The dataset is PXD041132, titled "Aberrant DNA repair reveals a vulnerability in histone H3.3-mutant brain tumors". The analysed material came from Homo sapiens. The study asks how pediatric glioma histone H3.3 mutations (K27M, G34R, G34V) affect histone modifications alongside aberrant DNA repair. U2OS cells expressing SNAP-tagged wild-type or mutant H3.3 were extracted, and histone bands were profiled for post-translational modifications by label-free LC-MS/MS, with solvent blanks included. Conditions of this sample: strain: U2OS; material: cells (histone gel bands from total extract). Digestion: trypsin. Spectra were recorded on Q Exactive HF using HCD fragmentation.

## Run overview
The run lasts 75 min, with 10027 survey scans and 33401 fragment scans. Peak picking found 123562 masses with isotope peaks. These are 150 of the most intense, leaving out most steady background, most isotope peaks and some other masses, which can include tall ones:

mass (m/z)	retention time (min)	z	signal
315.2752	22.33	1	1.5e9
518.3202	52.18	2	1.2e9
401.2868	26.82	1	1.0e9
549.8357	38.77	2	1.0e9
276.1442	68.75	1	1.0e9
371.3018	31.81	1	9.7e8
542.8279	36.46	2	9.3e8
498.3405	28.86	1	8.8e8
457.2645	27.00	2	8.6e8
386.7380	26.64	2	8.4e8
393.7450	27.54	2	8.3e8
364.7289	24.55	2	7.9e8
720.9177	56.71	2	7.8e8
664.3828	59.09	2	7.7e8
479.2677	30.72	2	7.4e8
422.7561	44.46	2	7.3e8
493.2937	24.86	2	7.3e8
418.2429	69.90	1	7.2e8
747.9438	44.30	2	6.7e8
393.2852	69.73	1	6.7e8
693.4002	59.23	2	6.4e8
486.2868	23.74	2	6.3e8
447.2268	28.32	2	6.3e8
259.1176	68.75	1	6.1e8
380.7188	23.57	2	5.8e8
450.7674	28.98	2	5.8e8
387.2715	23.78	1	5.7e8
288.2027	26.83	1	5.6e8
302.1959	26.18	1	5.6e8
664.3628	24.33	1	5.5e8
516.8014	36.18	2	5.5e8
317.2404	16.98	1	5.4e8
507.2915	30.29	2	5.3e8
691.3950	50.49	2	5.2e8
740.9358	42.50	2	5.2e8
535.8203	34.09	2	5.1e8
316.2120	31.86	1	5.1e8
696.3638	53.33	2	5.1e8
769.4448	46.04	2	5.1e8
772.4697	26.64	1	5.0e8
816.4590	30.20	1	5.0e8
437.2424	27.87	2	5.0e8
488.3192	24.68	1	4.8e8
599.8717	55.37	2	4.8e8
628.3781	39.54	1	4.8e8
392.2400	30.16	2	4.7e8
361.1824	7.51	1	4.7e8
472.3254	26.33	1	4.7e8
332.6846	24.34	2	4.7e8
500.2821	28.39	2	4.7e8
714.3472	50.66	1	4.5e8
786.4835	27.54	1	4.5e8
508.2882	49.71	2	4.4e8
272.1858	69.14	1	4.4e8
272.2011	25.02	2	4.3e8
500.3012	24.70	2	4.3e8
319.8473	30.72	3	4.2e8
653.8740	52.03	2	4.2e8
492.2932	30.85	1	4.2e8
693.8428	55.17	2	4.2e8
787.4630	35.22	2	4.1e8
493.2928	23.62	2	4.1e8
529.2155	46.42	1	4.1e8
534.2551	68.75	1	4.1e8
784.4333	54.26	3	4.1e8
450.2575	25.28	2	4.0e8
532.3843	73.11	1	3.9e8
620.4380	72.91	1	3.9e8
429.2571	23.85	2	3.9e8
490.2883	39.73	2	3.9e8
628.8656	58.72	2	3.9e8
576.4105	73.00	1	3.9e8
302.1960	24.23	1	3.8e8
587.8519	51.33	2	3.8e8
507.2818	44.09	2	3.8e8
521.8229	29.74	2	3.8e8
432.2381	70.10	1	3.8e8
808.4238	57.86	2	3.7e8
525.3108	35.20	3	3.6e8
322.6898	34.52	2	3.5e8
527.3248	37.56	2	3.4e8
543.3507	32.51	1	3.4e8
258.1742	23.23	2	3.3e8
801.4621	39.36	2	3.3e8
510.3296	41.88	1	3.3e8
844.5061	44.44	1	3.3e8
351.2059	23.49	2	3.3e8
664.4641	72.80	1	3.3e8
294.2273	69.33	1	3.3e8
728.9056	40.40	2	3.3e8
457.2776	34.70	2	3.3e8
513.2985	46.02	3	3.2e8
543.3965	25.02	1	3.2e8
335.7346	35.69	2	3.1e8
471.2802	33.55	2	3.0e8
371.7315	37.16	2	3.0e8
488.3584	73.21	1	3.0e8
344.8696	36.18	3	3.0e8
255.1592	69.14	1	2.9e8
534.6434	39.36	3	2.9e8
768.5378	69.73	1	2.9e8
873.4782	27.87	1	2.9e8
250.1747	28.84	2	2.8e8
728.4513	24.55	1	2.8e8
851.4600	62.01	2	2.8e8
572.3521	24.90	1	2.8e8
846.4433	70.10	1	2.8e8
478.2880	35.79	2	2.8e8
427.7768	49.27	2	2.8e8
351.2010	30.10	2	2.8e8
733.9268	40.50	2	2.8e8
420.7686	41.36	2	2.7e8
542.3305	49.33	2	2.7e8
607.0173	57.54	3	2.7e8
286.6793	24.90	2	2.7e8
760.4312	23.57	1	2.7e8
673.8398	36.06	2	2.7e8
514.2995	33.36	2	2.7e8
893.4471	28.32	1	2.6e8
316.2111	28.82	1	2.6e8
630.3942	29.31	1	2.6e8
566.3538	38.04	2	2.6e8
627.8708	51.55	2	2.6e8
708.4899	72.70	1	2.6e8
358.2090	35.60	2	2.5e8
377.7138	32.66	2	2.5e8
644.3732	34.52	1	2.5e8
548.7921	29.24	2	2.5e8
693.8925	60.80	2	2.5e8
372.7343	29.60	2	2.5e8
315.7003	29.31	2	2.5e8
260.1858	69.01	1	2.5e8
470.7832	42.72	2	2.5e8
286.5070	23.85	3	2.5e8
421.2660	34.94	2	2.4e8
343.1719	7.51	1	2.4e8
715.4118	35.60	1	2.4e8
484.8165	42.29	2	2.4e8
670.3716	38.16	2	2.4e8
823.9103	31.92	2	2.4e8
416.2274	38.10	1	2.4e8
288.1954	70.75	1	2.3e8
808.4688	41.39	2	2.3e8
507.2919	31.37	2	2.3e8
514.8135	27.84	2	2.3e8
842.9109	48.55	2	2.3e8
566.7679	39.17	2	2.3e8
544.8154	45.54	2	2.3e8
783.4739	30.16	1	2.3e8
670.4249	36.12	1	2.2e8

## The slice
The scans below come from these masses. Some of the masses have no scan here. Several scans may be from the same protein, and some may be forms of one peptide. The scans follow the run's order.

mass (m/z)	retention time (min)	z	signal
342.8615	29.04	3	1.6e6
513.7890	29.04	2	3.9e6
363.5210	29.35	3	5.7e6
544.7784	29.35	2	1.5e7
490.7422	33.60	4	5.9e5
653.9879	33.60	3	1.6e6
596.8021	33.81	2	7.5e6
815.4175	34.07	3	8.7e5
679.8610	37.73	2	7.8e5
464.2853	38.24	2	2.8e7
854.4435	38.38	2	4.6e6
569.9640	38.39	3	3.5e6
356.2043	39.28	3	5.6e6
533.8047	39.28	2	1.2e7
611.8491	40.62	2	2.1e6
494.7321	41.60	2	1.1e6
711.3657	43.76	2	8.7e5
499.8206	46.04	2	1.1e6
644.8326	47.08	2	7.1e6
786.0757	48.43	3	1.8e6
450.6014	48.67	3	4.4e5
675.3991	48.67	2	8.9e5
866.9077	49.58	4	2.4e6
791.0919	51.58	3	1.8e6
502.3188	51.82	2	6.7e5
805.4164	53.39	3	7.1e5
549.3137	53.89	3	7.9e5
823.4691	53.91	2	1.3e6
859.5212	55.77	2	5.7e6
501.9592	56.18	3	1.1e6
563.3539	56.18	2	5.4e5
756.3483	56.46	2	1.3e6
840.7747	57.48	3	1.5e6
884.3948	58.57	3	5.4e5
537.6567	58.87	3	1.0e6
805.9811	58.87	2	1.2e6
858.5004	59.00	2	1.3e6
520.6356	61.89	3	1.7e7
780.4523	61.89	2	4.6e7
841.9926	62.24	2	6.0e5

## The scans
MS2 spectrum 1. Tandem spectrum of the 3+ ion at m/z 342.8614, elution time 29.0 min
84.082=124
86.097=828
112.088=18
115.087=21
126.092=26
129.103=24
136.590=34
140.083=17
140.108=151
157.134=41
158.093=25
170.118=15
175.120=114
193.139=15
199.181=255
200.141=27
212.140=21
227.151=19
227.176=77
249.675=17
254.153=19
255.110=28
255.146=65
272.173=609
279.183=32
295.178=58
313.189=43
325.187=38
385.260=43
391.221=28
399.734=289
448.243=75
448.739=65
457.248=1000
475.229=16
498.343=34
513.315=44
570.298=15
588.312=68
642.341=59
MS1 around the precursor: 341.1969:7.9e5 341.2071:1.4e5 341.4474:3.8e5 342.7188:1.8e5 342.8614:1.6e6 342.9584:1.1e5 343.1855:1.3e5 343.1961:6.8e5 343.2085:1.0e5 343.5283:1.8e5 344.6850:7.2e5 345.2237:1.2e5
Fragment ions: {"175.12": "y1 +R", "272.17": "y2 +P", "136.59": "y2(2+)", "513.32": "y4 +GK[+56.0262]", "399.73": "y6(2+) +RE", "457.25": "y7(2+) +D", "158.09": "y1-NH3", "255.15": "y2-NH3", "391.22": "y6-NH3(2+)", "448.24": "y7-H2O(2+)", "448.74": "y7-NH3(2+)", "86.10": "imm(L/I)", "112.09": "imm(R-NH3)"}
Likeliest peptide: IDREGK[+56.0262]PR (prob. 90%)
From: Small ribosomal subunit protein eS12 (RPS12, P25398)

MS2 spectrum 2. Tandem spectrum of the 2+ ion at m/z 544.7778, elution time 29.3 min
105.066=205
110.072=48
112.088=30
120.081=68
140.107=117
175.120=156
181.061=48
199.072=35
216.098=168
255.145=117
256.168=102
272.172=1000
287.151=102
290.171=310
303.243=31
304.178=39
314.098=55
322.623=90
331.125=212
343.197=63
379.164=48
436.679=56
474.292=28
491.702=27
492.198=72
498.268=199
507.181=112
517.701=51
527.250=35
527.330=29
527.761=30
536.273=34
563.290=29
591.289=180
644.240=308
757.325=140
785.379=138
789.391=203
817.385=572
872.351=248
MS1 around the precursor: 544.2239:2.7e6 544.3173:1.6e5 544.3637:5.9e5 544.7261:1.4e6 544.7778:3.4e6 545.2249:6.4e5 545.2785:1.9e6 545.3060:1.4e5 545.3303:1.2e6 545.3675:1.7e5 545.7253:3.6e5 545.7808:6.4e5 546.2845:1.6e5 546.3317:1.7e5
Fragment ions: {"175.12": "y1 +R", "272.17": "y2 +P", "498.27": "y4 +PE", "785.38": "y7 +GTE", "304.18": "b2 +FR", "591.29": "b5 +GTE", "817.39": "b7 +PE", "255.15": "y2-NH3", "287.15": "b2-NH3", "563.29": "a5", "789.39": "a7", "112.09": "imm(R-NH3)", "120.08": "imm(F)"}
Likeliest peptide: FRGTEPEPR (prob. 99%)
From: 3-mercaptopyruvate sulfurtransferase (MPST, P25325)

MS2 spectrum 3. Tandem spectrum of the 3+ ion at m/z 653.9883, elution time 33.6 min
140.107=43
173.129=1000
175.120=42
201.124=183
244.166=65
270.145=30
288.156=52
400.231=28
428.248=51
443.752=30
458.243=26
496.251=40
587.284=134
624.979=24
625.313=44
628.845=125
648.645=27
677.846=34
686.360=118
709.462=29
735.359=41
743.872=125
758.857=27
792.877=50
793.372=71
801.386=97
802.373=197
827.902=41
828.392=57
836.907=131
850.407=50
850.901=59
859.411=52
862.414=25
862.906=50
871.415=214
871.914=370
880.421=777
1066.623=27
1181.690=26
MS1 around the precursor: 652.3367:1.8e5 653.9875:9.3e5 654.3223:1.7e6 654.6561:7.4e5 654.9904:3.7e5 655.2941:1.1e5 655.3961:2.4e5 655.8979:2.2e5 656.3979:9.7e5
Fragment ions: {"175.12": "y1 +R", "400.23": "y3 +PQ", "443.75": "y7(2+)", "628.85": "y10(2+) +LQE", "686.36": "y11(2+) +D", "743.87": "y12(2+) +D", "801.39": "y13(2+) +D", "836.91": "y14(2+) +A", "880.42": "y15(2+) +S", "587.28": "y15(3+)", "624.98": "y16(3+) +I", "201.12": "b2 +SI", "288.16": "b3 +S", "677.85": "y11-NH3(2+)", "735.36": "y12-NH3(2+)", "792.88": "y13-NH3(2+)", "827.90": "y14-H2O(2+)", "828.39": "y14-NH3(2+)", "871.42": "y15-H2O(2+)", "871.91": "y15-NH3(2+)", "270.15": "b3-H2O", "173.13": "a2", "625.31": "y16(3+) 13C", "793.37": "y13-NH3(2+) 13C"}
Likeliest peptide: SISADDDLQESSRRPQR (prob. 99%)
From: Negative elongation factor E (NELFE, P18615)

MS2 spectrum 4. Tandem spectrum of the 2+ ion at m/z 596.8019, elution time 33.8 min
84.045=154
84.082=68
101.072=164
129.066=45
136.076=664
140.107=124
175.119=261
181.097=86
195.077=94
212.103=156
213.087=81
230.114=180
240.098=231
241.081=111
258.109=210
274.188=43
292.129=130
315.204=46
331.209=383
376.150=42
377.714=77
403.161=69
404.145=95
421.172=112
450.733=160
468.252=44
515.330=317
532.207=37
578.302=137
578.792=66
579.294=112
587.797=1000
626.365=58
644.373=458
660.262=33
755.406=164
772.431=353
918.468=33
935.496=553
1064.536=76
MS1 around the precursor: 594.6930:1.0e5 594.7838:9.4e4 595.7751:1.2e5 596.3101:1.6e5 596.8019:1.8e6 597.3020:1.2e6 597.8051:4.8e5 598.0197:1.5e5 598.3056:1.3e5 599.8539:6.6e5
Fragment ions: {"175.12": "y1 +R", "274.19": "y2 +V", "331.21": "y3 +G", "515.33": "y4 +K[+56.0262]", "644.37": "y5 +E", "772.43": "y6 +Q", "935.50": "y7 +Y", "468.25": "y7(2+)", "1064.54": "y8 +E", "258.11": "b2 +QE", "421.17": "b3 +Y", "626.37": "y5-H2O", "755.41": "y6-NH3", "377.71": "y6-H2O(2+)", "918.47": "y7-NH3", "240.10": "b2-H2O", "241.08": "b2-NH3", "403.16": "b3-H2O", "404.15": "b3-NH3", "532.21": "b4-NH3", "660.26": "b5-H2O", "101.07": "a1", "230.11": "a2", "587.80": "p-H2O(2+)", "292.13": "YQ internal", "84.05": "imm(E-H2O)", "136.08": "imm(Y)"}
Likeliest peptide: QEYQEK[+56.0262]GVR (prob. 90%)
From: Actin-related protein 2 (ACTR2, P61160)

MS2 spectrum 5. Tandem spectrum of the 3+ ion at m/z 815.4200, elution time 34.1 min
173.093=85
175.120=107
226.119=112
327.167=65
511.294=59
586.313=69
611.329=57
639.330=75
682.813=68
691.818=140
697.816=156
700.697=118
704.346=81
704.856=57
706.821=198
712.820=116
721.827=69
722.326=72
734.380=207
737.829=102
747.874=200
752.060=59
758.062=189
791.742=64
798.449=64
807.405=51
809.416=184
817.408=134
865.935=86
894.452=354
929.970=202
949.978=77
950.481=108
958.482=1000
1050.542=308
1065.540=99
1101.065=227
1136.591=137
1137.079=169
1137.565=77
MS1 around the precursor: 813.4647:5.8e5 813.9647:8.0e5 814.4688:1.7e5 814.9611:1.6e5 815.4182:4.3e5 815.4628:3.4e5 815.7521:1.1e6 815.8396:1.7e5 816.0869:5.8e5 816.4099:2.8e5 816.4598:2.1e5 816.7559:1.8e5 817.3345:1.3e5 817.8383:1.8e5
Fragment ions: {"175.12": "y1 +R", "734.38": "y7", "1065.54": "y10 +PPH", "611.33": "y11(2+) +R", "747.87": "y14(2+) +SGE", "865.94": "y16(2+) +VH", "894.45": "y17(2+) +G", "929.97": "y18(2+) +A", "958.48": "y19(2+) +G", "1050.54": "y20(2+) +K[+56.0262]", "1101.07": "y21(2+) +T", "1136.59": "y22(2+) +A", "758.06": "y22(3+)", "791.74": "y23(3+) +T", "173.09": "b2 +AT", "950.48": "y9-H2O", "807.41": "y15-H2O(2+)", "949.98": "y19-NH3(2+)", "226.12": "b3-H2O", "327.17": "b4-H2O", "511.29": "b5-H2O", "809.42": "p-H2O(3+)"}
Likeliest peptide: ATATK[+56.0262]GAGVHSGERPPHSLSSNAR (prob. 90%)
From: N-alpha-acetyltransferase 30 (NAA30, Q147X3)

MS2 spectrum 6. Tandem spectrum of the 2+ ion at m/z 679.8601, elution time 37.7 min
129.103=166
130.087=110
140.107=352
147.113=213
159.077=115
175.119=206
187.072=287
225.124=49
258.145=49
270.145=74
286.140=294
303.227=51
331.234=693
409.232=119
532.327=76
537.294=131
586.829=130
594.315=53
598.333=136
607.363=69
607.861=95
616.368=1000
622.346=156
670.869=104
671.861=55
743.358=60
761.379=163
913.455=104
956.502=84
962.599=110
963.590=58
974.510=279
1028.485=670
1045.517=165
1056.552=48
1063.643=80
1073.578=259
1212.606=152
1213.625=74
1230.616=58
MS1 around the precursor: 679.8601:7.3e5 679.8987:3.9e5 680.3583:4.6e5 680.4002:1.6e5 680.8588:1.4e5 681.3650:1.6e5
Fragment ions: {"147.11": "y1 +K", "331.23": "y2 +K[+56.0262]", "974.51": "y8", "1073.58": "y9 +V", "537.29": "y9(2+)", "586.83": "y10(2+) +V", "622.35": "y11(2+) +A", "187.07": "b2 +DA", "286.14": "b3 +V", "598.33": "b6 +VGR", "913.46": "b9 +PSM", "1028.49": "b10 +D", "1212.61": "b11 +K[+56.0262]", "129.10": "y1-H2O", "130.09": "y1-NH3", "956.50": "y8-H2O", "1056.55": "y9-NH3", "159.08": "a2", "258.15": "a3"}
Likeliest peptide: DAVVGRPSMDK[+56.0262]K (prob. 90%)
From: Atlastin-3 (ATL3, Q6DD88)

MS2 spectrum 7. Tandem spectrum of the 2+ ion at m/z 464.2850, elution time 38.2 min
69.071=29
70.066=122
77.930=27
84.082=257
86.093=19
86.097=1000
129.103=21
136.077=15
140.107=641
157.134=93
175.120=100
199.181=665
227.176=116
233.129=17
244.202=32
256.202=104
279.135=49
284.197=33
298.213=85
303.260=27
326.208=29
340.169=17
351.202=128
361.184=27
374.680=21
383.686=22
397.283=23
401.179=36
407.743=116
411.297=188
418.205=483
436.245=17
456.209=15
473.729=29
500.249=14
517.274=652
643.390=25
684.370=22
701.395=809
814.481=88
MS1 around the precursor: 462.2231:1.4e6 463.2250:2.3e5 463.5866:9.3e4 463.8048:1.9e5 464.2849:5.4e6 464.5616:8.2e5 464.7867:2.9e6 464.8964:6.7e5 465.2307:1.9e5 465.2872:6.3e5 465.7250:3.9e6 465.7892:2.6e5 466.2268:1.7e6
Fragment ions: {"175.12": "y1 +R", "361.18": "y3 +GE", "418.21": "y4 +G", "517.27": "y5 +V", "701.40": "y6 +K[+56.0262]", "351.20": "y6(2+)", "814.48": "y7 +I", "407.74": "y7(2+)", "227.18": "b2 +II", "411.30": "b3 +K[+56.0262]", "284.20": "b5(2+) +VG", "401.18": "y4-NH3", "500.25": "y5-NH3", "684.37": "y6-NH3", "199.18": "a2", "298.21": "IK[+56.0262] internal", "397.28": "IK[+56.0262]V internal", "86.10": "imm(L/I)"}
Likeliest peptide: IIK[+56.0262]VGGER (prob. 90%)
From: Actin-related protein 2 (ACTR2, P61160)

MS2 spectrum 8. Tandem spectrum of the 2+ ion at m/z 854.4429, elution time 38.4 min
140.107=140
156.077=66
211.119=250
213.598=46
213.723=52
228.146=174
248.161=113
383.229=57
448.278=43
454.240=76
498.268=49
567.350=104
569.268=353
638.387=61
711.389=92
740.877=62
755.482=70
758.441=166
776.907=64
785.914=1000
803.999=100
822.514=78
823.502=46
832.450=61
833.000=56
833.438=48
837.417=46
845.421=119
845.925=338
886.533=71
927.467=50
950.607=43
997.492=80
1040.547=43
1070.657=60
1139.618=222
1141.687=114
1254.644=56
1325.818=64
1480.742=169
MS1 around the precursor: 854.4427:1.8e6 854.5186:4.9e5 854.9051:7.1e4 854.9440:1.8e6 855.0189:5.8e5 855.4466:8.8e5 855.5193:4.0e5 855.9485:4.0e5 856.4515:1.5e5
Fragment ions: {"156.08": "y1 +H", "498.27": "y4 +GK[+56.0262]T", "711.39": "y6 +GR", "927.47": "y8 +SE", "1040.55": "y9 +I", "1139.62": "y10 +V", "1254.64": "y11 +D", "1480.74": "y13 +PE", "740.88": "y13(2+)", "228.15": "b2 +AR", "454.24": "b4 +PE", "569.27": "b5 +D", "997.49": "b9", "776.91": "b14(2+)", "211.12": "b2-NH3", "845.93": "p-NH3(2+)"}
Likeliest peptide: ARPEDVISEGRGK[+56.0262]TH (prob. 85%)
From: 3-mercaptopyruvate sulfurtransferase (MPST, P25325)

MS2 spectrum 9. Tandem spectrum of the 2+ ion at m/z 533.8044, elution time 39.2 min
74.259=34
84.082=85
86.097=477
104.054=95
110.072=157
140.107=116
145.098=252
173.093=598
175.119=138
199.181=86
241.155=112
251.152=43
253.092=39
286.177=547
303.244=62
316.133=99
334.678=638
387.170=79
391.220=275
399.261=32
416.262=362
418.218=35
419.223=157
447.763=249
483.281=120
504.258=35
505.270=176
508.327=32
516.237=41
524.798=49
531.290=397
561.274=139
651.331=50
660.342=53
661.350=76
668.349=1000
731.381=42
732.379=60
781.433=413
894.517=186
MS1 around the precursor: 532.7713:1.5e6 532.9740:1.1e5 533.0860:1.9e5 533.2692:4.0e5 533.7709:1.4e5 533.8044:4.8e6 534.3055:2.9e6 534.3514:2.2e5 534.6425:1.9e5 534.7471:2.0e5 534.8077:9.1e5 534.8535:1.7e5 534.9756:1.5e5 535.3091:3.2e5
Fragment ions: {"175.12": "y1 +R", "416.26": "y4 +GLA", "531.29": "y5 +D", "668.35": "y6 +H", "334.68": "y6(2+)", "781.43": "y7 +I", "391.22": "y7(2+)", "894.52": "y8 +L", "447.76": "y8(2+)", "483.28": "y9(2+) +A", "173.09": "b2 +TA", "286.18": "b3 +L", "399.26": "b4 +I", "145.10": "a2", "524.80": "p-H2O(2+)", "251.15": "IH internal", "253.09": "HD internal", "86.10": "imm(L/I)", "110.07": "imm(H)"}
Likeliest peptide: TALIHDGLAR (prob. 99%)
From: Small ribosomal subunit protein eS12 (RPS12, P25398)

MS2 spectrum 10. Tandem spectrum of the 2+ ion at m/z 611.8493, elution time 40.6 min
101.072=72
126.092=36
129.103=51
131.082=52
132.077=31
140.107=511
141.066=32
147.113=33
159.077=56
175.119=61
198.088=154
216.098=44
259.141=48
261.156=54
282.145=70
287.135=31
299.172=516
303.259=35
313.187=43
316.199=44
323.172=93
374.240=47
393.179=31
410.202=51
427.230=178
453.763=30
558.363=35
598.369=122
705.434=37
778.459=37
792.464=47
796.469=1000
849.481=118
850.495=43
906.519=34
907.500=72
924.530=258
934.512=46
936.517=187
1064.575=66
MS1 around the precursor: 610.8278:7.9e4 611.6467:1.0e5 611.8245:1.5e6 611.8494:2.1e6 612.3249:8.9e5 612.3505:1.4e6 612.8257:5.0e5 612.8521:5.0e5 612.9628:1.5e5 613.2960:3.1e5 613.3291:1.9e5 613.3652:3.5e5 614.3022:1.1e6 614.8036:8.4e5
Fragment ions: {"175.12": "y1 +R", "598.37": "y5", "796.47": "y7 +PT", "924.53": "y8 +Q", "299.17": "b2 +NK[+56.0262]", "427.23": "b3 +Q", "778.46": "y7-H2O", "906.52": "y8-H2O", "907.50": "y8-NH3", "453.76": "y8-H2O(2+)", "282.15": "b2-NH3", "410.20": "b3-NH3", "313.19": "K[+56.0262]Q internal", "101.07": "imm(Q)"}
Likeliest peptide: NK[+56.0262]QPTPVNIR (prob. 40%)
From: Chromatin target of PRMT1 protein (CHTOP, Q9Y3Y2), if the peptide is right

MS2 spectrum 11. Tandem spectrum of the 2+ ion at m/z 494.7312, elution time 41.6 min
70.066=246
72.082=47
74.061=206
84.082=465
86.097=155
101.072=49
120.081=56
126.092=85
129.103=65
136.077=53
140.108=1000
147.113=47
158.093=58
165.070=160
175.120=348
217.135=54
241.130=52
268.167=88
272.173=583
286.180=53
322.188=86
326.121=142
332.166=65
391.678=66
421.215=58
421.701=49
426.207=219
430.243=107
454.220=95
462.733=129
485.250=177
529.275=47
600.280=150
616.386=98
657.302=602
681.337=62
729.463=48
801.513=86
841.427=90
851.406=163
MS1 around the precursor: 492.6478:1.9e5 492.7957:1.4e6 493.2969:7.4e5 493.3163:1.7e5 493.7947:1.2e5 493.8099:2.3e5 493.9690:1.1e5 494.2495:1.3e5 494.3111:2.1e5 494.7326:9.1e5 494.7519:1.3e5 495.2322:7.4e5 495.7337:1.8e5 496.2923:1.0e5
Fragment ions: {"175.12": "y1 +R", "322.19": "y2 +F", "485.25": "y3 +Y", "600.28": "y4 +D", "657.30": "y5 +G", "841.43": "y6 +K[+56.0262]", "421.22": "y6(2+)", "332.17": "b2 +M[+15.9949]K[+56.0262]", "158.09": "y1-NH3", "268.17": "b2-CH4SO", "462.73": "p-CH4SO(2+)", "120.08": "imm(F)", "136.08": "imm(Y)"}
Likeliest peptide: M[+15.9949]K[+56.0262]GDYFR (prob. 90%)
From: 14-3-3 protein beta/alpha (YWHAB, P31946) (or a close relative)

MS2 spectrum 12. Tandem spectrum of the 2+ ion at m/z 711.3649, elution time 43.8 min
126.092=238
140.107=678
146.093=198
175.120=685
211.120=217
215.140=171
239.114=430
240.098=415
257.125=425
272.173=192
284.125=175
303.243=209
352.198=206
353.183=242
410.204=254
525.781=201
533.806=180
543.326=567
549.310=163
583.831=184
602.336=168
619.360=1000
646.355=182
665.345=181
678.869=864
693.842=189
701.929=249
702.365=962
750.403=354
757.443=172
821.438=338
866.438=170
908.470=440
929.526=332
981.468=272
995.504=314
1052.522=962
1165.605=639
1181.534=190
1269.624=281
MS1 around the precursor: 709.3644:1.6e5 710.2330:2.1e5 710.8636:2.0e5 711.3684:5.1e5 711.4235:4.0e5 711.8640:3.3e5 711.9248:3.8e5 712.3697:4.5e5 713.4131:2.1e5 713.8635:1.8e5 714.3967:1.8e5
Fragment ions: {"175.12": "y1 +R", "619.36": "y4 +PYK[+56.0262]", "750.40": "y5 +M", "821.44": "y6 +A", "908.47": "y7 +S", "995.50": "y8 +S", "1052.52": "y9 +G", "1165.61": "y10 +I", "257.13": "b2 +QQ", "602.34": "y4-NH3", "239.11": "b2-H2O", "240.10": "b2-NH3", "352.20": "b3-H2O", "353.18": "b3-NH3", "410.20": "b4-NH3", "702.37": "p-H2O(2+)"}
Likeliest peptide: QQIGSSAMPYK[+56.0262]R (prob. 90%)
From: Adenylosuccinate lyase (ADSL, P30566)

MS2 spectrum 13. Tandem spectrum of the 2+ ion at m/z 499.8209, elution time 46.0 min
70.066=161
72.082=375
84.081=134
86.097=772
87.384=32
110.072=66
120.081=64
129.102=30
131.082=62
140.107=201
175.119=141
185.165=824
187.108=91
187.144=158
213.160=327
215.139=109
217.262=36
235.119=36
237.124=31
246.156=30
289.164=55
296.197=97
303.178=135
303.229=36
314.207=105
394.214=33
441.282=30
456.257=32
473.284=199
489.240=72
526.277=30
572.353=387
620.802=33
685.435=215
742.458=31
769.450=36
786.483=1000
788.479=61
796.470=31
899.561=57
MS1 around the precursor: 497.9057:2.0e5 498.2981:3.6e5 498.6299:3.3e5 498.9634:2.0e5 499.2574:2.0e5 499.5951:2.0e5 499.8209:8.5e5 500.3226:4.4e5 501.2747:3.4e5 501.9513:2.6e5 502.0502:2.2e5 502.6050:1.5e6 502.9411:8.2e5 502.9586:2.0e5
Fragment ions: {"175.12": "y1 +R", "289.16": "y2 +N", "473.28": "y3 +K[+56.0262]", "572.35": "y4 +V", "685.44": "y5 +L", "786.48": "y6 +T", "899.56": "y7 +I", "213.16": "b2 +VI", "314.21": "b3 +T", "456.26": "y3-NH3", "769.45": "y6-NH3", "441.28": "y7-H2O(2+)", "296.20": "b3-H2O", "185.17": "a2", "187.14": "IT-CO internal", "215.14": "IT internal", "72.08": "imm(V)", "86.10": "imm(L/I)"}
Likeliest peptide: VITLVK[+56.0262]NR (prob. 90%)
From: Dolichyl-phosphate beta-glucosyltransferase (ALG5, Q9Y673)

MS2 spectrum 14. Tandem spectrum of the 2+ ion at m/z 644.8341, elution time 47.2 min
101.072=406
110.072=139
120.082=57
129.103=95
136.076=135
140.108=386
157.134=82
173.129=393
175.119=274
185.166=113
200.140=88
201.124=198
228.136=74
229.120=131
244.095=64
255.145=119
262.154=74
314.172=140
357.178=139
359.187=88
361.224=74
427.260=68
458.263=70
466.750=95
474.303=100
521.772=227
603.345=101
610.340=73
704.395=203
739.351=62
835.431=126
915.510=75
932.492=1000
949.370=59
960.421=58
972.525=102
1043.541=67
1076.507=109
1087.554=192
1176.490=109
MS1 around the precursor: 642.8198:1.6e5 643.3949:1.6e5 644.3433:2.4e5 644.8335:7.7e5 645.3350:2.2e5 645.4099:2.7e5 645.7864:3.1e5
Fragment ions: {"175.12": "y1 +R", "262.15": "y2 +S", "361.22": "y3 +V", "474.30": "y4 +I", "603.35": "y5 +E", "704.40": "y6 +T", "835.43": "y7 +M", "932.49": "y8 +P", "466.75": "y8(2+)", "229.12": "b2 +LD", "357.18": "b3 +Q", "521.77": "y9-H2O(2+)", "201.12": "a2", "244.10": "DQ internal", "101.07": "imm(Q)"}
Likeliest peptide: LDQPMTEIVSR (prob. 99%)
From: Ubiquitin-like modifier-activating enzyme 1 (UBA1, P22314)

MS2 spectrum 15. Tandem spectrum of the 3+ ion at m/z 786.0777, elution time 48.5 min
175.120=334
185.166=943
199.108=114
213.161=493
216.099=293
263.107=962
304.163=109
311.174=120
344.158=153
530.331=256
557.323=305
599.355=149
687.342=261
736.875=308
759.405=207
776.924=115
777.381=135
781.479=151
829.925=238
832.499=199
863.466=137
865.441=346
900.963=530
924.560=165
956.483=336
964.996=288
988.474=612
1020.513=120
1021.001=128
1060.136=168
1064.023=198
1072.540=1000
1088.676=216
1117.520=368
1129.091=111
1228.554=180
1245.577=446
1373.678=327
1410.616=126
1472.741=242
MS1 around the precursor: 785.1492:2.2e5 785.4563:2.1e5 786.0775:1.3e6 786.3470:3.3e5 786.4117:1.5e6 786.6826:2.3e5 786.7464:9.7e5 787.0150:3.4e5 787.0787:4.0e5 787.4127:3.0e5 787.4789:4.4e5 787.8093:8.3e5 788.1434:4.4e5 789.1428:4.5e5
Fragment ions: {"175.12": "y1 +R", "304.16": "y2 +E", "530.33": "y4 +LI", "759.41": "y6 +ND", "988.47": "y9 +GGD", "1117.52": "y10 +E", "1245.58": "y11 +Q", "1373.68": "y12 +K", "687.34": "y12(2+)", "1472.74": "y13 +V", "736.88": "y13(2+)", "829.93": "y15(2+) +SV", "865.44": "y16(2+) +A", "900.96": "y17(2+) +A", "965.00": "y18(2+) +Q", "1072.54": "y20(2+) +SQ", "1129.09": "y21(2+) +L", "213.16": "b2 +VL", "1228.55": "y11-NH3", "956.48": "y18-NH3(2+)", "1020.51": "y19-NH3(2+)", "1064.02": "y20-NH3(2+)", "185.17": "a2", "216.10": "SQ internal", "344.16": "SQQ internal"}
Likeliest peptide: VLSQQAASVVKQEGGDNDLIER (prob. 99%)
From: Adenylosuccinate lyase (ADSL, P30566)

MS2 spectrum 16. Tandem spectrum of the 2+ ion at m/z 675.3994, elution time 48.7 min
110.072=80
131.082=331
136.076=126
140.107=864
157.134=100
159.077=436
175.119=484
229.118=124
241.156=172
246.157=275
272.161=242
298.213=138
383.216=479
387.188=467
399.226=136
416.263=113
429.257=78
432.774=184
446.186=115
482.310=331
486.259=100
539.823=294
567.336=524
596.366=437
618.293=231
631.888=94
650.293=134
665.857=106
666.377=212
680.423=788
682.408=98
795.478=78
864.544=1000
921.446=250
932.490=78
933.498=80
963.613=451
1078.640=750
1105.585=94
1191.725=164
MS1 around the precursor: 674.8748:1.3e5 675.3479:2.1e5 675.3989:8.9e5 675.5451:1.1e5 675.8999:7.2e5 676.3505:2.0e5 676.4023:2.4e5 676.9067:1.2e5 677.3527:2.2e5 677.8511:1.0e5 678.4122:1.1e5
Fragment ions: {"175.12": "y1 +R", "246.16": "y2 +A", "383.22": "y3 +H", "567.34": "y4 +K[+56.0262]", "680.42": "y5 +L", "864.54": "y6 +K[+56.0262]", "432.77": "y6(2+)", "963.61": "y7 +V", "482.31": "y7(2+)", "1078.64": "y8 +D", "539.82": "y8(2+)", "1191.73": "y9 +L", "596.37": "y9(2+)", "631.89": "y10(2+) +A", "159.08": "b2 +SA", "272.16": "b3 +L", "387.19": "b4 +D", "486.26": "b5 +V", "131.08": "a2", "229.12": "LD internal", "298.21": "K[+56.0262]L internal", "399.23": "DVK[+56.0262] internal", "110.07": "imm(H)"}
Likeliest peptide: SALDVK[+56.0262]LK[+56.0262]HAR (prob. 90%)
From: Rac GTPase-activating protein 1 (RACGAP1, Q9H0H5)

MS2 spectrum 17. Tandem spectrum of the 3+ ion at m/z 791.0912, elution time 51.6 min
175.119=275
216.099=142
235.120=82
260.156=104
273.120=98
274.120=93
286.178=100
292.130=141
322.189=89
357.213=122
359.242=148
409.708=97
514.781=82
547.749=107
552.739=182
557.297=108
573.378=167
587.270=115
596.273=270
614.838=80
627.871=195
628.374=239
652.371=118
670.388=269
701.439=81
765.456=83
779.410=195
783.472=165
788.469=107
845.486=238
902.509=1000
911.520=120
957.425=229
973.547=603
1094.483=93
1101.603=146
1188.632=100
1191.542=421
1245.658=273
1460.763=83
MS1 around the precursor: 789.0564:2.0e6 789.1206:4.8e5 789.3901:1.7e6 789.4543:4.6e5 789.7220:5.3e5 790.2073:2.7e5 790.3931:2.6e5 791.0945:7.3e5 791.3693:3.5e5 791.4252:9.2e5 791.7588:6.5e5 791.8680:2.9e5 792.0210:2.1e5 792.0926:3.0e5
Fragment ions: {"175.12": "y1 +R", "359.24": "y2 +K[+56.0262]", "573.38": "y4 +TL", "701.44": "y5 +Q", "788.47": "y6 +S", "845.49": "y7 +G", "902.51": "y8 +G", "973.55": "y9 +A", "1101.60": "y10 +Q", "1188.63": "y11 +S", "1245.66": "y12 +G", "1460.76": "y14 +SQ", "286.18": "b2 +[+56.0262]-KT", "357.21": "b3 +A", "557.30": "b5 +AE", "670.39": "b6 +L", "783.47": "b7 +L", "911.52": "b8 +Q", "652.37": "b6-H2O", "765.46": "b7-H2O", "216.10": "QS internal", "273.12": "SQG internal"}
Likeliest peptide: [+56.0262]-KTAAELLQSQGSQAGGSQTLK[+56.0262]R (prob. 60%) or K[+56.0262]TAAELLQSQGSQAGGSQTLK[+56.0262]R (prob. 25%)
The site of the modification is ambiguous.
From: Septin-6 (SEPTIN6, Q14141)

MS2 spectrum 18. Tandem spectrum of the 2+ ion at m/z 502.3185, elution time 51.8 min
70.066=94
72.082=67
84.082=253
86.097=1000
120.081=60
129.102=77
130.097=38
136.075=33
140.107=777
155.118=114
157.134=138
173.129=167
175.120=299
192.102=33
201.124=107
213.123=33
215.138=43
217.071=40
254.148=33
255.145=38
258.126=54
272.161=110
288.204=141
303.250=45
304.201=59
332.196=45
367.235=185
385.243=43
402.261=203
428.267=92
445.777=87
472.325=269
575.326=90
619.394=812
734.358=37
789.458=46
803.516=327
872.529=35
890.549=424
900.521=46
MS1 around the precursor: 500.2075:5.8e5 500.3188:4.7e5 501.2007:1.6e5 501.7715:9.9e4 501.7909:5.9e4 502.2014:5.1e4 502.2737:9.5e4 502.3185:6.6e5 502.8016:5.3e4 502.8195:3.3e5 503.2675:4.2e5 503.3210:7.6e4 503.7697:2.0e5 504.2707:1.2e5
Fragment ions: {"175.12": "y1 +R", "288.20": "y2 +I", "472.33": "y3 +K[+56.0262]", "619.39": "y4 +F", "803.52": "y5 +K[+56.0262]", "402.26": "y5(2+)", "890.55": "y6 +S", "445.78": "y6(2+)", "201.12": "b2 +LS", "385.24": "b3 +K[+56.0262]", "872.53": "y6-H2O", "367.24": "b3-H2O", "173.13": "a2", "254.15": "SK[+56.0262]-H2O internal", "272.16": "SK[+56.0262] internal", "304.20": "K[+56.0262]F-CO internal", "332.20": "K[+56.0262]F internal", "86.10": "imm(L/I)", "120.08": "imm(F)"}
Likeliest peptide: LSK[+56.0262]FK[+56.0262]IR (prob. 90%)
From: Actin-related protein 2 (ACTR2, P61160)

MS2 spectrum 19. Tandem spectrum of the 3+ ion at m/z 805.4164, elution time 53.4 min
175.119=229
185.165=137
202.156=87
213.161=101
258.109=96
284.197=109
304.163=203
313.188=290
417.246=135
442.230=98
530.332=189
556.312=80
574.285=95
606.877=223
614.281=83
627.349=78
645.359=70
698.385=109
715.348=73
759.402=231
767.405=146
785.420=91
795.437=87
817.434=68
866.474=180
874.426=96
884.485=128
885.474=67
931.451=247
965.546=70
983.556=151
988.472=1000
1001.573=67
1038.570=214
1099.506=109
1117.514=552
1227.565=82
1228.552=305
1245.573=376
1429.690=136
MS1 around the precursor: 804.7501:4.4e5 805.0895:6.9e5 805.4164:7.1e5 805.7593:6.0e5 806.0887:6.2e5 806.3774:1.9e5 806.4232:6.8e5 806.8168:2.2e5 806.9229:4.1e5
Fragment ions: {"175.12": "y1 +R", "304.16": "y2 +E", "417.25": "y3 +I", "530.33": "y4 +L", "645.36": "y5 +D", "759.40": "y6 +N", "874.43": "y7 +D", "931.45": "y8 +G", "988.47": "y9 +G", "1117.51": "y10 +E", "1245.57": "y11 +Q", "1429.69": "y12 +K[+56.0262]", "715.35": "y12(2+)", "213.16": "b2 +VL", "556.31": "b5 +SQQ", "627.35": "b6 +A", "698.39": "b7 +A", "785.42": "b8 +S", "884.49": "b9 +V", "983.56": "b10 +V", "1099.51": "y10-H2O", "1227.57": "y11-H2O", "1228.55": "y11-NH3", "614.28": "y11-H2O(2+)", "767.41": "b8-H2O", "866.47": "b9-H2O", "965.55": "b10-H2O", "185.17": "a2", "258.11": "QE internal", "284.20": "VK[+56.0262] internal", "313.19": "K[+56.0262]Q internal", "442.23": "K[+56.0262]QE internal"}
Likeliest peptide: VLSQQAASVVK[+56.0262]QEGGDNDLIER as its M+2 isotope (prob. 90%)
From: Adenylosuccinate lyase (ADSL, P30566)

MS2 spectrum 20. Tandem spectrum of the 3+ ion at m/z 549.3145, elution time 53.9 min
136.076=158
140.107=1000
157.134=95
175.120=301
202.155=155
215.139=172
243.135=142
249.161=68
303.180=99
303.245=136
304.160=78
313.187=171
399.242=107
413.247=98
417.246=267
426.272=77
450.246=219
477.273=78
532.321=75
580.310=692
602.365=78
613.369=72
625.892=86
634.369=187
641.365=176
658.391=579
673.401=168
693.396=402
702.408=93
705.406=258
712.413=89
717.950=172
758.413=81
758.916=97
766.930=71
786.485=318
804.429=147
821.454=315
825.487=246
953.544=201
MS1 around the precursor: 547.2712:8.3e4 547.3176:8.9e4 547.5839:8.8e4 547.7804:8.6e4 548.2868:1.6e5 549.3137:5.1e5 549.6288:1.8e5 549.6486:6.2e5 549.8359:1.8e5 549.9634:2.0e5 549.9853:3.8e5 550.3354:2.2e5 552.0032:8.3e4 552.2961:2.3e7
Fragment ions: {"175.12": "y1 +R", "304.16": "y2 +E", "417.25": "y3 +L", "580.31": "y4 +Y", "693.40": "y5 +L", "821.45": "y6 +Q", "702.41": "y10(2+)", "766.93": "y11(2+) +E", "243.14": "b2 +LE", "641.37": "b5 +REL", "825.49": "b6 +K[+56.0262]", "413.25": "b6(2+)", "953.54": "b7 +Q", "477.27": "b7(2+)", "804.43": "y6-NH3", "758.41": "y11-NH3(2+)", "215.14": "a2", "613.37": "a5", "313.19": "K[+56.0262]Q internal", "426.27": "LK[+56.0262]Q internal", "136.08": "imm(Y)", "758.92": "y11-NH3(2+) 13C"}
Likeliest peptide: LERELK[+56.0262]QLYLER (prob. 90%)
From: Actin-related protein 2 (ACTR2, P61160)

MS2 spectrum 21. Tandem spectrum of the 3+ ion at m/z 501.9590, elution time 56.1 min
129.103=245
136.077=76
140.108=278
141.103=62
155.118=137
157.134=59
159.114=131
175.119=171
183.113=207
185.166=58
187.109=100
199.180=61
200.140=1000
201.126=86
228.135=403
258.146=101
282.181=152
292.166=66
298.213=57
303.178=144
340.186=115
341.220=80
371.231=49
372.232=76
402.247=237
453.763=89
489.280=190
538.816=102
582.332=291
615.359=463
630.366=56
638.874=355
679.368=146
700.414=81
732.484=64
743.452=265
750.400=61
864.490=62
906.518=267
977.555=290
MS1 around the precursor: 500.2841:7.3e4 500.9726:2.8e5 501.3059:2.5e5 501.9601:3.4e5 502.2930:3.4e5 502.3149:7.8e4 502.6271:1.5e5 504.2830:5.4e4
Fragment ions: {"175.12": "y1 +R", "303.18": "y3 +GA", "402.25": "y4 +V", "615.36": "y6 +NV", "743.45": "y7 +K", "372.23": "y7(2+)", "906.52": "y8 +Y", "453.76": "y8(2+)", "977.56": "y9 +A", "489.28": "y9(2+)", "538.82": "y10(2+) +V", "582.33": "y11(2+) +S", "638.87": "y12(2+) +L", "228.14": "b2 +NL", "341.22": "b3 +L", "630.37": "y12-NH3(2+)", "200.14": "a2", "159.11": "SV-CO internal", "183.11": "LS-H2O internal", "187.11": "SV internal", "201.13": "LS internal", "258.15": "SVA internal", "292.17": "YK internal", "371.23": "LSVA internal", "136.08": "imm(Y)"}
Likeliest peptide: NLLSVAYKNVVGAR (prob. 99%)
From: 14-3-3 protein beta/alpha (YWHAB, P31946) (or a close relative)

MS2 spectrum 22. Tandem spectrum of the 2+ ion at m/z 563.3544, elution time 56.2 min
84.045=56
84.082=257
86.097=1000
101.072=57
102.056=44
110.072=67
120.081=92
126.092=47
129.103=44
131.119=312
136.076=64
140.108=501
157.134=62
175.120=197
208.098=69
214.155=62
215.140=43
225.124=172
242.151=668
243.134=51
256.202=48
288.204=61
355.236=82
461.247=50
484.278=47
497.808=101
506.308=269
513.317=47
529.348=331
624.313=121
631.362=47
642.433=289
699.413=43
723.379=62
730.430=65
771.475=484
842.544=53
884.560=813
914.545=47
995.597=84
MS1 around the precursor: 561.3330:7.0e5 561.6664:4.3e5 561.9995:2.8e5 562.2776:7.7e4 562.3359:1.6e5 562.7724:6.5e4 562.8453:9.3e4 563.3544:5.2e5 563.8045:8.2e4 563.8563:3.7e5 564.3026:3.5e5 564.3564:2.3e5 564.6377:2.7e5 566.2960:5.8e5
Fragment ions: {"175.12": "y1 +R", "288.20": "y2 +L", "529.35": "y4 +GK[+56.0262]", "642.43": "y5 +I", "771.48": "y6 +E", "884.56": "y7 +I", "242.15": "b2 +LQ", "355.24": "b3 +I", "484.28": "b4 +E", "995.60": "y8-NH3", "497.81": "y8-H2O(2+)", "225.12": "b2-NH3", "214.16": "a2", "215.14": "IE-CO internal", "243.13": "IE internal", "84.05": "imm(E-H2O)", "86.10": "imm(L/I)", "101.07": "imm(Q)", "102.06": "imm(E)"}
Likeliest peptide: LQIEIGK[+56.0262]LR (prob. 90%)
From: Lamin-B2 (LMNB2, Q03252)

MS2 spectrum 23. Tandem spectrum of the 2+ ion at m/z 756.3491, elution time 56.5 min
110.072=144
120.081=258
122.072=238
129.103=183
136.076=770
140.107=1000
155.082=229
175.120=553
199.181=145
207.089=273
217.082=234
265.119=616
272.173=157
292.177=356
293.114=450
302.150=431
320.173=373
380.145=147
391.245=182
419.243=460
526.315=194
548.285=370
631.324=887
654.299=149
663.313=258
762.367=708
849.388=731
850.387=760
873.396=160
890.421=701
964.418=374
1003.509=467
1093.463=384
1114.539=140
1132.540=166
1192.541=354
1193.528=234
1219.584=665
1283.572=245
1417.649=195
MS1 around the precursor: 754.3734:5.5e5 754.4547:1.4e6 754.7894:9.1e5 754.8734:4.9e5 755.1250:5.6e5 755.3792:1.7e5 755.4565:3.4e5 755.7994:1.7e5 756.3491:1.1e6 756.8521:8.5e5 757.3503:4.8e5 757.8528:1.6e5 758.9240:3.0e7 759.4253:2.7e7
Fragment ions: {"175.12": "y1 +R", "419.24": "y3 +IM", "631.32": "y5 +PD", "762.37": "y6 +M", "890.42": "y7 +Q", "1003.51": "y8 +L", "1132.54": "y9 +E", "1219.58": "y10 +S", "293.11": "b2 +YE", "380.15": "b3 +S", "1093.46": "b9", "873.40": "y7-NH3", "1114.54": "y9-H2O", "265.12": "a2", "217.08": "ES internal", "136.08": "imm(Y)"}
Likeliest peptide: YESELQMPDIMR (prob. 99%)
From: N-alpha-acetyltransferase 30 (NAA30, Q147X3)

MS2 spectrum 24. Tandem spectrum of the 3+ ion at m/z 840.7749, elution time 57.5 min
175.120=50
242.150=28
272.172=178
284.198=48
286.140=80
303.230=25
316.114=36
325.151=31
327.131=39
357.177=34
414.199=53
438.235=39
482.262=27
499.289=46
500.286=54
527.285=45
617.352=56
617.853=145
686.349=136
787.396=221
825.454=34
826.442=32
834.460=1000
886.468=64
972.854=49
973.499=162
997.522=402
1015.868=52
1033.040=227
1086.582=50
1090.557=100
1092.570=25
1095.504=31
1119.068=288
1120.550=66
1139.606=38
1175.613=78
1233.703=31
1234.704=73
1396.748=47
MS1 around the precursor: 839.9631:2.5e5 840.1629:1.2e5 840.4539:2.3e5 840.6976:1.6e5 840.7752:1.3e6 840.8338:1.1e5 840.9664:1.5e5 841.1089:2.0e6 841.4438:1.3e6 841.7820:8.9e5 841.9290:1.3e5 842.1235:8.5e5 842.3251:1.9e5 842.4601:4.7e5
Fragment ions: {"175.12": "y1 +R", "272.17": "y2 +P", "500.29": "y4 +VE", "686.35": "y6 +GE", "787.40": "y7 +T", "886.47": "y8 +V", "973.50": "y9 +S", "1086.58": "y10 +L", "834.46": "y16(2+)", "997.52": "y19(2+) +PND", "1033.04": "y20(2+) +A", "1090.56": "y21(2+) +D", "1119.07": "y22(2+) +G", "1175.61": "y23(2+) +L", "284.20": "b3 +GLL", "527.29": "b6 +GDA", "1396.75": "y14-H2O", "825.45": "y16-H2O(2+)", "438.24": "b5-H2O", "499.29": "a6", "286.14": "LGD internal", "327.13": "PND internal", "357.18": "LGDA internal"}
Likeliest peptide: GLLGDAPNDPRGGTLLSVTGEVEPR (prob. 99%)
From: Cleavage stimulation factor subunit 2 (CSTF2, P33240) (or a close relative)

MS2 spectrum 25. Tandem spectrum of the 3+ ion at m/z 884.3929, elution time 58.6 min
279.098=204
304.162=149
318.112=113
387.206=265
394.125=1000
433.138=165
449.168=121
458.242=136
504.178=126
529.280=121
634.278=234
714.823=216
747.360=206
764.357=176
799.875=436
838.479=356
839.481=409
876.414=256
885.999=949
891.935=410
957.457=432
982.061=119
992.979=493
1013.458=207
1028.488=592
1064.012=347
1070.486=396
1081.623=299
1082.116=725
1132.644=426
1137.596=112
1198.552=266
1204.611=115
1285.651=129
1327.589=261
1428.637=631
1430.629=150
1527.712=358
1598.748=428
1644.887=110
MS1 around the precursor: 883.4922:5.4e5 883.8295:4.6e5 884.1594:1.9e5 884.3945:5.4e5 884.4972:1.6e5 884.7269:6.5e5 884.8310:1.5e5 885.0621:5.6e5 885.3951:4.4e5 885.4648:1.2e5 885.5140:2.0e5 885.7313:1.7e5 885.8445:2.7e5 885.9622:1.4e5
Fragment ions: {"304.16": "y2 +ER", "634.28": "y5 +SNE", "747.36": "y6 +L", "876.41": "y7 +E", "1013.46": "y8 +H", "1070.49": "y9 +G", "1198.55": "y10 +Q", "1327.59": "y11 +E", "1428.64": "y12 +T", "714.82": "y12(2+)", "1527.71": "y13 +V", "764.36": "y13(2+)", "1598.75": "y14 +A", "799.88": "y14(2+)", "891.94": "y15(2+) +K[+56.0262]", "957.46": "y16(2+) +M", "992.98": "y17(2+) +A", "1028.49": "y18(2+) +A", "1064.01": "y19(2+) +A", "279.10": "b2 +YD", "394.13": "b3 +D", "318.11": "DMA internal", "387.21": "AMK[+56.0262] internal", "433.14": "DDMA internal", "458.24": "AAMK[+56.0262] internal"}
Likeliest peptide: YDDMAAAMK[+56.0262]AVTEQGHELSNEER (prob. 90%)
From: 14-3-3 protein beta/alpha (YWHAB, P31946)

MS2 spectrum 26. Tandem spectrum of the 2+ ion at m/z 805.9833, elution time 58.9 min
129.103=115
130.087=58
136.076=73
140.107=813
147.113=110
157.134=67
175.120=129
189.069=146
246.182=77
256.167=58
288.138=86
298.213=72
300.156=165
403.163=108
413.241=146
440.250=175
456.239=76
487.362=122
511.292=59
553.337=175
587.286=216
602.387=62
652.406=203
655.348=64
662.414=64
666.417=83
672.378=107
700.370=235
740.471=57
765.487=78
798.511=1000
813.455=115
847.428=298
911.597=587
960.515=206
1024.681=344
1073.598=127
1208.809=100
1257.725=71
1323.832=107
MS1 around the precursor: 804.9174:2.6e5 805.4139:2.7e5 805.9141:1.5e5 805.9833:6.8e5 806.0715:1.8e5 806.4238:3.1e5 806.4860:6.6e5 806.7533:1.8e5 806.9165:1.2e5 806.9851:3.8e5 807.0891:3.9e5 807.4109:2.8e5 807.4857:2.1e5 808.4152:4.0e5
Fragment ions: {"147.11": "y1 +K", "246.18": "y2 +V", "487.36": "y4 +KL", "602.39": "y5 +D", "798.51": "y7 +PV", "911.60": "y8 +I", "1024.68": "y9 +I", "1208.81": "y10 +K[+56.0262]", "1323.83": "y11 +D", "662.41": "y11(2+)", "740.47": "y13(2+) +GV", "189.07": "b2 +MG", "288.14": "b3 +V", "403.16": "b4 +D", "587.29": "b5 +K[+56.0262]", "700.37": "b6 +I", "813.46": "b7 +I", "129.10": "y1-H2O", "130.09": "y1-NH3", "672.38": "a6", "298.21": "K[+56.0262]I internal", "300.16": "DK[+56.0262] internal", "413.24": "DK[+56.0262]I internal", "440.25": "PVDK internal", "553.34": "PVDKL internal", "652.41": "PVDKLV internal"}
Likeliest peptide: MGVDK[+56.0262]IIPVDKLVK (prob. 90%)
From: Microtubule-associated protein RP/EB family member 1 (MAPRE1, Q15691)

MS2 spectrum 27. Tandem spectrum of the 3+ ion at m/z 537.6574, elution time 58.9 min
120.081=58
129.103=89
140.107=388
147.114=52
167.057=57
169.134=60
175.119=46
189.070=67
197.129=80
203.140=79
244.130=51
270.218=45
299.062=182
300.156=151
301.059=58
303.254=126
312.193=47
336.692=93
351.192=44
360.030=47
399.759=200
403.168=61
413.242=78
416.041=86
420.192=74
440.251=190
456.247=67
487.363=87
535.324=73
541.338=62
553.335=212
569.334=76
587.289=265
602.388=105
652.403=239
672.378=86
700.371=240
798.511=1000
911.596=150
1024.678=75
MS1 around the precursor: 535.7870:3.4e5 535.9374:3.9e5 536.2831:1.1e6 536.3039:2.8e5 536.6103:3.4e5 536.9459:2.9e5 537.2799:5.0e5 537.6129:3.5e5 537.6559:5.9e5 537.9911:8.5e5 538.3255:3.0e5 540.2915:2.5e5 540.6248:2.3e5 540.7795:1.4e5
The same neutral mass as scan 26, at another charge and at about the same time. Shared peaks include scan 26's b5, b6, y1, y4, y5, y7, y8 and y9.
Fragment ions: {"147.11": "y1 +K", "487.36": "y4 +KLV", "602.39": "y5 +D", "798.51": "y7 +PV", "399.76": "y7(2+)", "911.60": "y8 +I", "1024.68": "y9 +I", "189.07": "b2 +MG", "403.17": "b4 +VD", "587.29": "b5 +K[+56.0262]", "700.37": "b6 +I", "129.10": "y1-H2O", "672.38": "a6", "169.13": "PV-CO internal", "197.13": "PV internal", "244.13": "DK internal", "300.16": "DK[+56.0262] internal", "413.24": "DK[+56.0262]I internal", "440.25": "PVDK internal", "456.25": "GVDK[+56.0262] internal", "553.34": "PVDKL internal", "652.40": "PVDKLV internal"}
Likeliest peptide: MGVDK[+56.0262]IIPVDKLVK (prob. 90%)
From: Microtubule-associated protein RP/EB family member 1 (MAPRE1, Q15691)

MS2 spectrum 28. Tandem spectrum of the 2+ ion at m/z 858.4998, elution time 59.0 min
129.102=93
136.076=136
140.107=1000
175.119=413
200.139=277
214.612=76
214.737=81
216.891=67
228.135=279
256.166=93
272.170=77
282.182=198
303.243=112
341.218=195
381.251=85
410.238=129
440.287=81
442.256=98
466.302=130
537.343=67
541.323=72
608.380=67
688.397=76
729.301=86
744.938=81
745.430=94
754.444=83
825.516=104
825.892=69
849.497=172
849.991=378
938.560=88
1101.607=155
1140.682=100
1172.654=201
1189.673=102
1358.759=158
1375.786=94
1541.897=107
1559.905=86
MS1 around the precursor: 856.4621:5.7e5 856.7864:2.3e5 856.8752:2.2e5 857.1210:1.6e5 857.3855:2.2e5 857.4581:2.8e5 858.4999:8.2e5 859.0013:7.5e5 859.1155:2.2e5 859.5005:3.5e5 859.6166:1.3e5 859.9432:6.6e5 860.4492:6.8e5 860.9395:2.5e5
Fragment ions: {"175.12": "y1 +R", "1189.67": "y10", "1375.79": "y12 +SV", "688.40": "y12(2+)", "744.94": "y13(2+) +L", "228.14": "b2 +NL", "341.22": "b3 +L", "1541.90": "b14", "442.26": "y4-NH3", "541.32": "y5-NH3", "754.44": "y7-NH3", "938.56": "y8-NH3", "1101.61": "y9-NH3", "1172.65": "y10-NH3", "1358.76": "y12-NH3", "410.24": "b4-H2O", "200.14": "a2", "849.50": "p-H2O(2+)", "849.99": "p-NH3(2+)", "256.17": "VVG internal", "136.08": "imm(Y)"}
Likeliest peptide: NLLSVAYK[+56.0262]NVVGARR (prob. 40%)
From: 14-3-3 protein beta/alpha (YWHAB, P31946) (or a close relative), if the peptide is right

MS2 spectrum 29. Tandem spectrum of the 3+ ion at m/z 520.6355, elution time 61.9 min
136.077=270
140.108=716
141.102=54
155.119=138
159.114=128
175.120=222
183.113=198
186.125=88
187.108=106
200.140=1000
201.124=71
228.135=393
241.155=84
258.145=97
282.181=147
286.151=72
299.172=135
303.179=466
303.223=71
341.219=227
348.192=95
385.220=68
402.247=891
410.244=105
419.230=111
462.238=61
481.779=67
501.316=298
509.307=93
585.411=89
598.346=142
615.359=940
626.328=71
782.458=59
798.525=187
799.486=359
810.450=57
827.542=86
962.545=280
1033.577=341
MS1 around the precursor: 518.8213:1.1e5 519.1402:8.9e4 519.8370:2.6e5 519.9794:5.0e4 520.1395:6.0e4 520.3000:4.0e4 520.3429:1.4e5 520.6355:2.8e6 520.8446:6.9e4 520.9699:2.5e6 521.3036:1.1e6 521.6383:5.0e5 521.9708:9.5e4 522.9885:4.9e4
Against scan 21, this peptide measures about 56.03 Da heavier. Recurring here: that scan's b2, b3, y1, y3, y4 and y6. Moved by the same mass, divided by the ion's charge: that scan's y7 to 799.49, y8 to 962.55, y8(2+) to 481.78, y9 to 1033.58.
Fragment ions: {"175.12": "y1 +R", "303.18": "y3 +GA", "402.25": "y4 +V", "501.32": "y5 +V", "615.36": "y6 +N", "799.49": "y7 +K[+56.0262]", "962.55": "y8 +Y", "481.78": "y8(2+)", "1033.58": "y9 +A", "228.14": "b2 +NL", "341.22": "b3 +L", "286.15": "y3-NH3", "385.22": "y4-NH3", "782.46": "y7-NH3", "410.24": "b4-H2O", "509.31": "b5-H2O", "200.14": "a2", "159.11": "SV-CO internal", "183.11": "LS-H2O internal", "187.11": "SV internal", "201.12": "LS internal", "258.15": "SVA internal", "299.17": "K[+56.0262]N internal", "348.19": "YK[+56.0262] internal", "419.23": "AYK[+56.0262] internal", "462.24": "YK[+56.0262]N internal", "136.08": "imm(Y)"}
Likeliest peptide: NLLSVAYK[+56.0262]NVVGAR (prob. 90%)
From: 14-3-3 protein beta/alpha (YWHAB, P31946) (or a close relative)

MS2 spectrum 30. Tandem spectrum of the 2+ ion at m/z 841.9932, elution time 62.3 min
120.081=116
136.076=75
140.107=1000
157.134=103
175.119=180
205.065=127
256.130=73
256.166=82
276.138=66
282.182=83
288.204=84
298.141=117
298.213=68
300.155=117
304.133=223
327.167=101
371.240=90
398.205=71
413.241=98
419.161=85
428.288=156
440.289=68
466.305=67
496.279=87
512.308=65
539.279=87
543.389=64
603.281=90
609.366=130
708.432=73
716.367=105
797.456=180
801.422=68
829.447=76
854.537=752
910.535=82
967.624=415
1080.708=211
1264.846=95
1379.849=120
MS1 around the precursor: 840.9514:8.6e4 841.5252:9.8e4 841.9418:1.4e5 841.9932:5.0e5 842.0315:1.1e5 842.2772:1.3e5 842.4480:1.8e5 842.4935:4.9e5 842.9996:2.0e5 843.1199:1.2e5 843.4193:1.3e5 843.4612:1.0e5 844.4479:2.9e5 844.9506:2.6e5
Fragment ions: {"543.39": "y4", "854.54": "y7 +PVD", "967.62": "y8 +I", "1080.71": "y9 +I", "1379.85": "y11 +DK[+56.0262]", "205.07": "b2 +M[+15.9949]G", "304.13": "b3 +V", "419.16": "b4 +D", "603.28": "b5 +K[+56.0262]", "716.37": "b6 +I", "829.45": "b7 +I", "276.14": "a3", "298.21": "K[+56.0262]I internal", "300.16": "DK[+56.0262] internal", "413.24": "DK[+56.0262]I internal", "496.28": "PVDK[+56.0262] internal", "512.31": "VDK[+56.0262]I internal", "609.37": "PVDK[+56.0262]L internal", "708.43": "PVDK[+56.0262]LV internal"}
Likeliest peptide: M[+15.9949]GVDK[+56.0262]IIPVDK[+56.0262]LVK (prob. 80%) or M[+15.9949]GVDK[+56.0262]IIPVDKLVK[+56.0262] (prob. 10%)
The site of the modification is ambiguous.
From: Microtubule-associated protein RP/EB family member 1 (MAPRE1, Q15691)

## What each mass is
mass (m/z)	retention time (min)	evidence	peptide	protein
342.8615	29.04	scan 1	IDREGK[+56.0262]PR	RPS12
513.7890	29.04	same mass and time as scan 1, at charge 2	IDREGK[+56.0262]PR	RPS12
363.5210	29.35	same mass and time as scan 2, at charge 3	FRGTEPEPR	MPST
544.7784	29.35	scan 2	FRGTEPEPR	MPST
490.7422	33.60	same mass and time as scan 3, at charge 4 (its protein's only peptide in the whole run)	SISADDDLQESSRRPQR	NELFE (rests on one peptide)
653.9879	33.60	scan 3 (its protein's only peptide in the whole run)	SISADDDLQESSRRPQR	NELFE (rests on one peptide)
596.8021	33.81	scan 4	QEYQEK[+56.0262]GVR	ACTR2
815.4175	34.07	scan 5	ATATK[+56.0262]GAGVHSGERPPHSLSSNAR	NAA30
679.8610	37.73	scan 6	DAVVGRPSMDK[+56.0262]K	ATL3
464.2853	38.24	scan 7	IIK[+56.0262]VGGER	ACTR2
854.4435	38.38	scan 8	ARPEDVISEGRGK[+56.0262]TH	MPST
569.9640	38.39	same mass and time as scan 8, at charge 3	ARPEDVISEGRGK[+56.0262]TH	MPST
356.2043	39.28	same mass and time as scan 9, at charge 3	TALIHDGLAR	RPS12
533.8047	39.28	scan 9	TALIHDGLAR	RPS12
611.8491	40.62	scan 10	NK[+56.0262]QPTPVNIR (only a guess)	CHTOP, if the peptide is right
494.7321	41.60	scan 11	M[+15.9949]K[+56.0262]GDYFR	YWHAB (or a close relative)
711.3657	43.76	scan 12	QQIGSSAMPYK[+56.0262]R	ADSL
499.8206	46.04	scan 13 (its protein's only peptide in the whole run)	VITLVK[+56.0262]NR	ALG5 (rests on one peptide)
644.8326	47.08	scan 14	LDQPMTEIVSR	UBA1
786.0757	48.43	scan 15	VLSQQAASVVKQEGGDNDLIER	ADSL
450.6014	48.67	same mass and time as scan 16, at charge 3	SALDVK[+56.0262]LK[+56.0262]HAR	RACGAP1
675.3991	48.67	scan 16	SALDVK[+56.0262]LK[+56.0262]HAR	RACGAP1
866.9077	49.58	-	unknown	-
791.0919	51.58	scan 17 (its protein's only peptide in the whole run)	[+56.0262]-KTAAELLQSQGSQAGGSQTLK[+56.0262]R (site uncertain)	SEPTIN6 (rests on one peptide)
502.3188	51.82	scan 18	LSK[+56.0262]FK[+56.0262]IR	ACTR2
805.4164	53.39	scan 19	VLSQQAASVVK[+56.0262]QEGGDNDLIER as its M+2 isotope	ADSL
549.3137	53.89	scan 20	LERELK[+56.0262]QLYLER	ACTR2
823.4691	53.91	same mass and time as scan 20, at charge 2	LERELK[+56.0262]QLYLER	ACTR2
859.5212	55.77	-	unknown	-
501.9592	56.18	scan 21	NLLSVAYKNVVGAR	YWHAB (or a close relative)
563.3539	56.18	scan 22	LQIEIGK[+56.0262]LR	LMNB2
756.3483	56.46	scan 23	YESELQMPDIMR	NAA30
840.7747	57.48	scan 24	GLLGDAPNDPRGGTLLSVTGEVEPR	CSTF2 (or a close relative)
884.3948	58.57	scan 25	YDDMAAAMK[+56.0262]AVTEQGHELSNEER	YWHAB
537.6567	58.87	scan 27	MGVDK[+56.0262]IIPVDKLVK	MAPRE1
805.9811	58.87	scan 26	MGVDK[+56.0262]IIPVDKLVK	MAPRE1
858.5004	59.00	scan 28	NLLSVAYK[+56.0262]NVVGARR (only a guess)	YWHAB (or a close relative), if the peptide is right
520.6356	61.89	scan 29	NLLSVAYK[+56.0262]NVVGAR	YWHAB (or a close relative)
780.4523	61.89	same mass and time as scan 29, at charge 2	NLLSVAYK[+56.0262]NVVGAR	YWHAB (or a close relative)
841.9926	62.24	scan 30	M[+15.9949]GVDK[+56.0262]IIPVDK[+56.0262]LVK (site uncertain)	MAPRE1

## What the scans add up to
- Scans 1 and 9: 2 peptides of Small ribosomal subunit protein eS12 (RPS12, P25398). These scans cover residues 24-33 and 94-101 of its 132 residues.
- Scans 2 and 8: 2 peptides of 3-mercaptopyruvate sulfurtransferase (MPST, P25325). These scans cover residues 189-197 and 283-297 of its 297 residues.
- Scans 4, 7, 18 and 20: 4 peptides of Actin-related protein 2 (ACTR2, P61160). These scans cover residues 251-258, 317-328, 337-343 and 376-384 of its 394 residues.
- Scans 5 and 23: 2 peptides of N-alpha-acetyltransferase 30 (NAA30, Q147X3). These scans cover residues 124-147 and 218-229 of its 362 residues.
- Scans 11, 21, 25 and 29: 3 peptides of 14-3-3 protein beta/alpha (YWHAB, P31946). These scans cover residues 21-57 and 123-129 of its 246 residues. 2 of the peptides could also come from a close relative. Scan 28 may belong here too.
- Scans 12, 15 and 19: 2 peptides of Adenylosuccinate lyase (ADSL, P30566). These scans cover residues 285-296 and 405-426 of its 484 residues.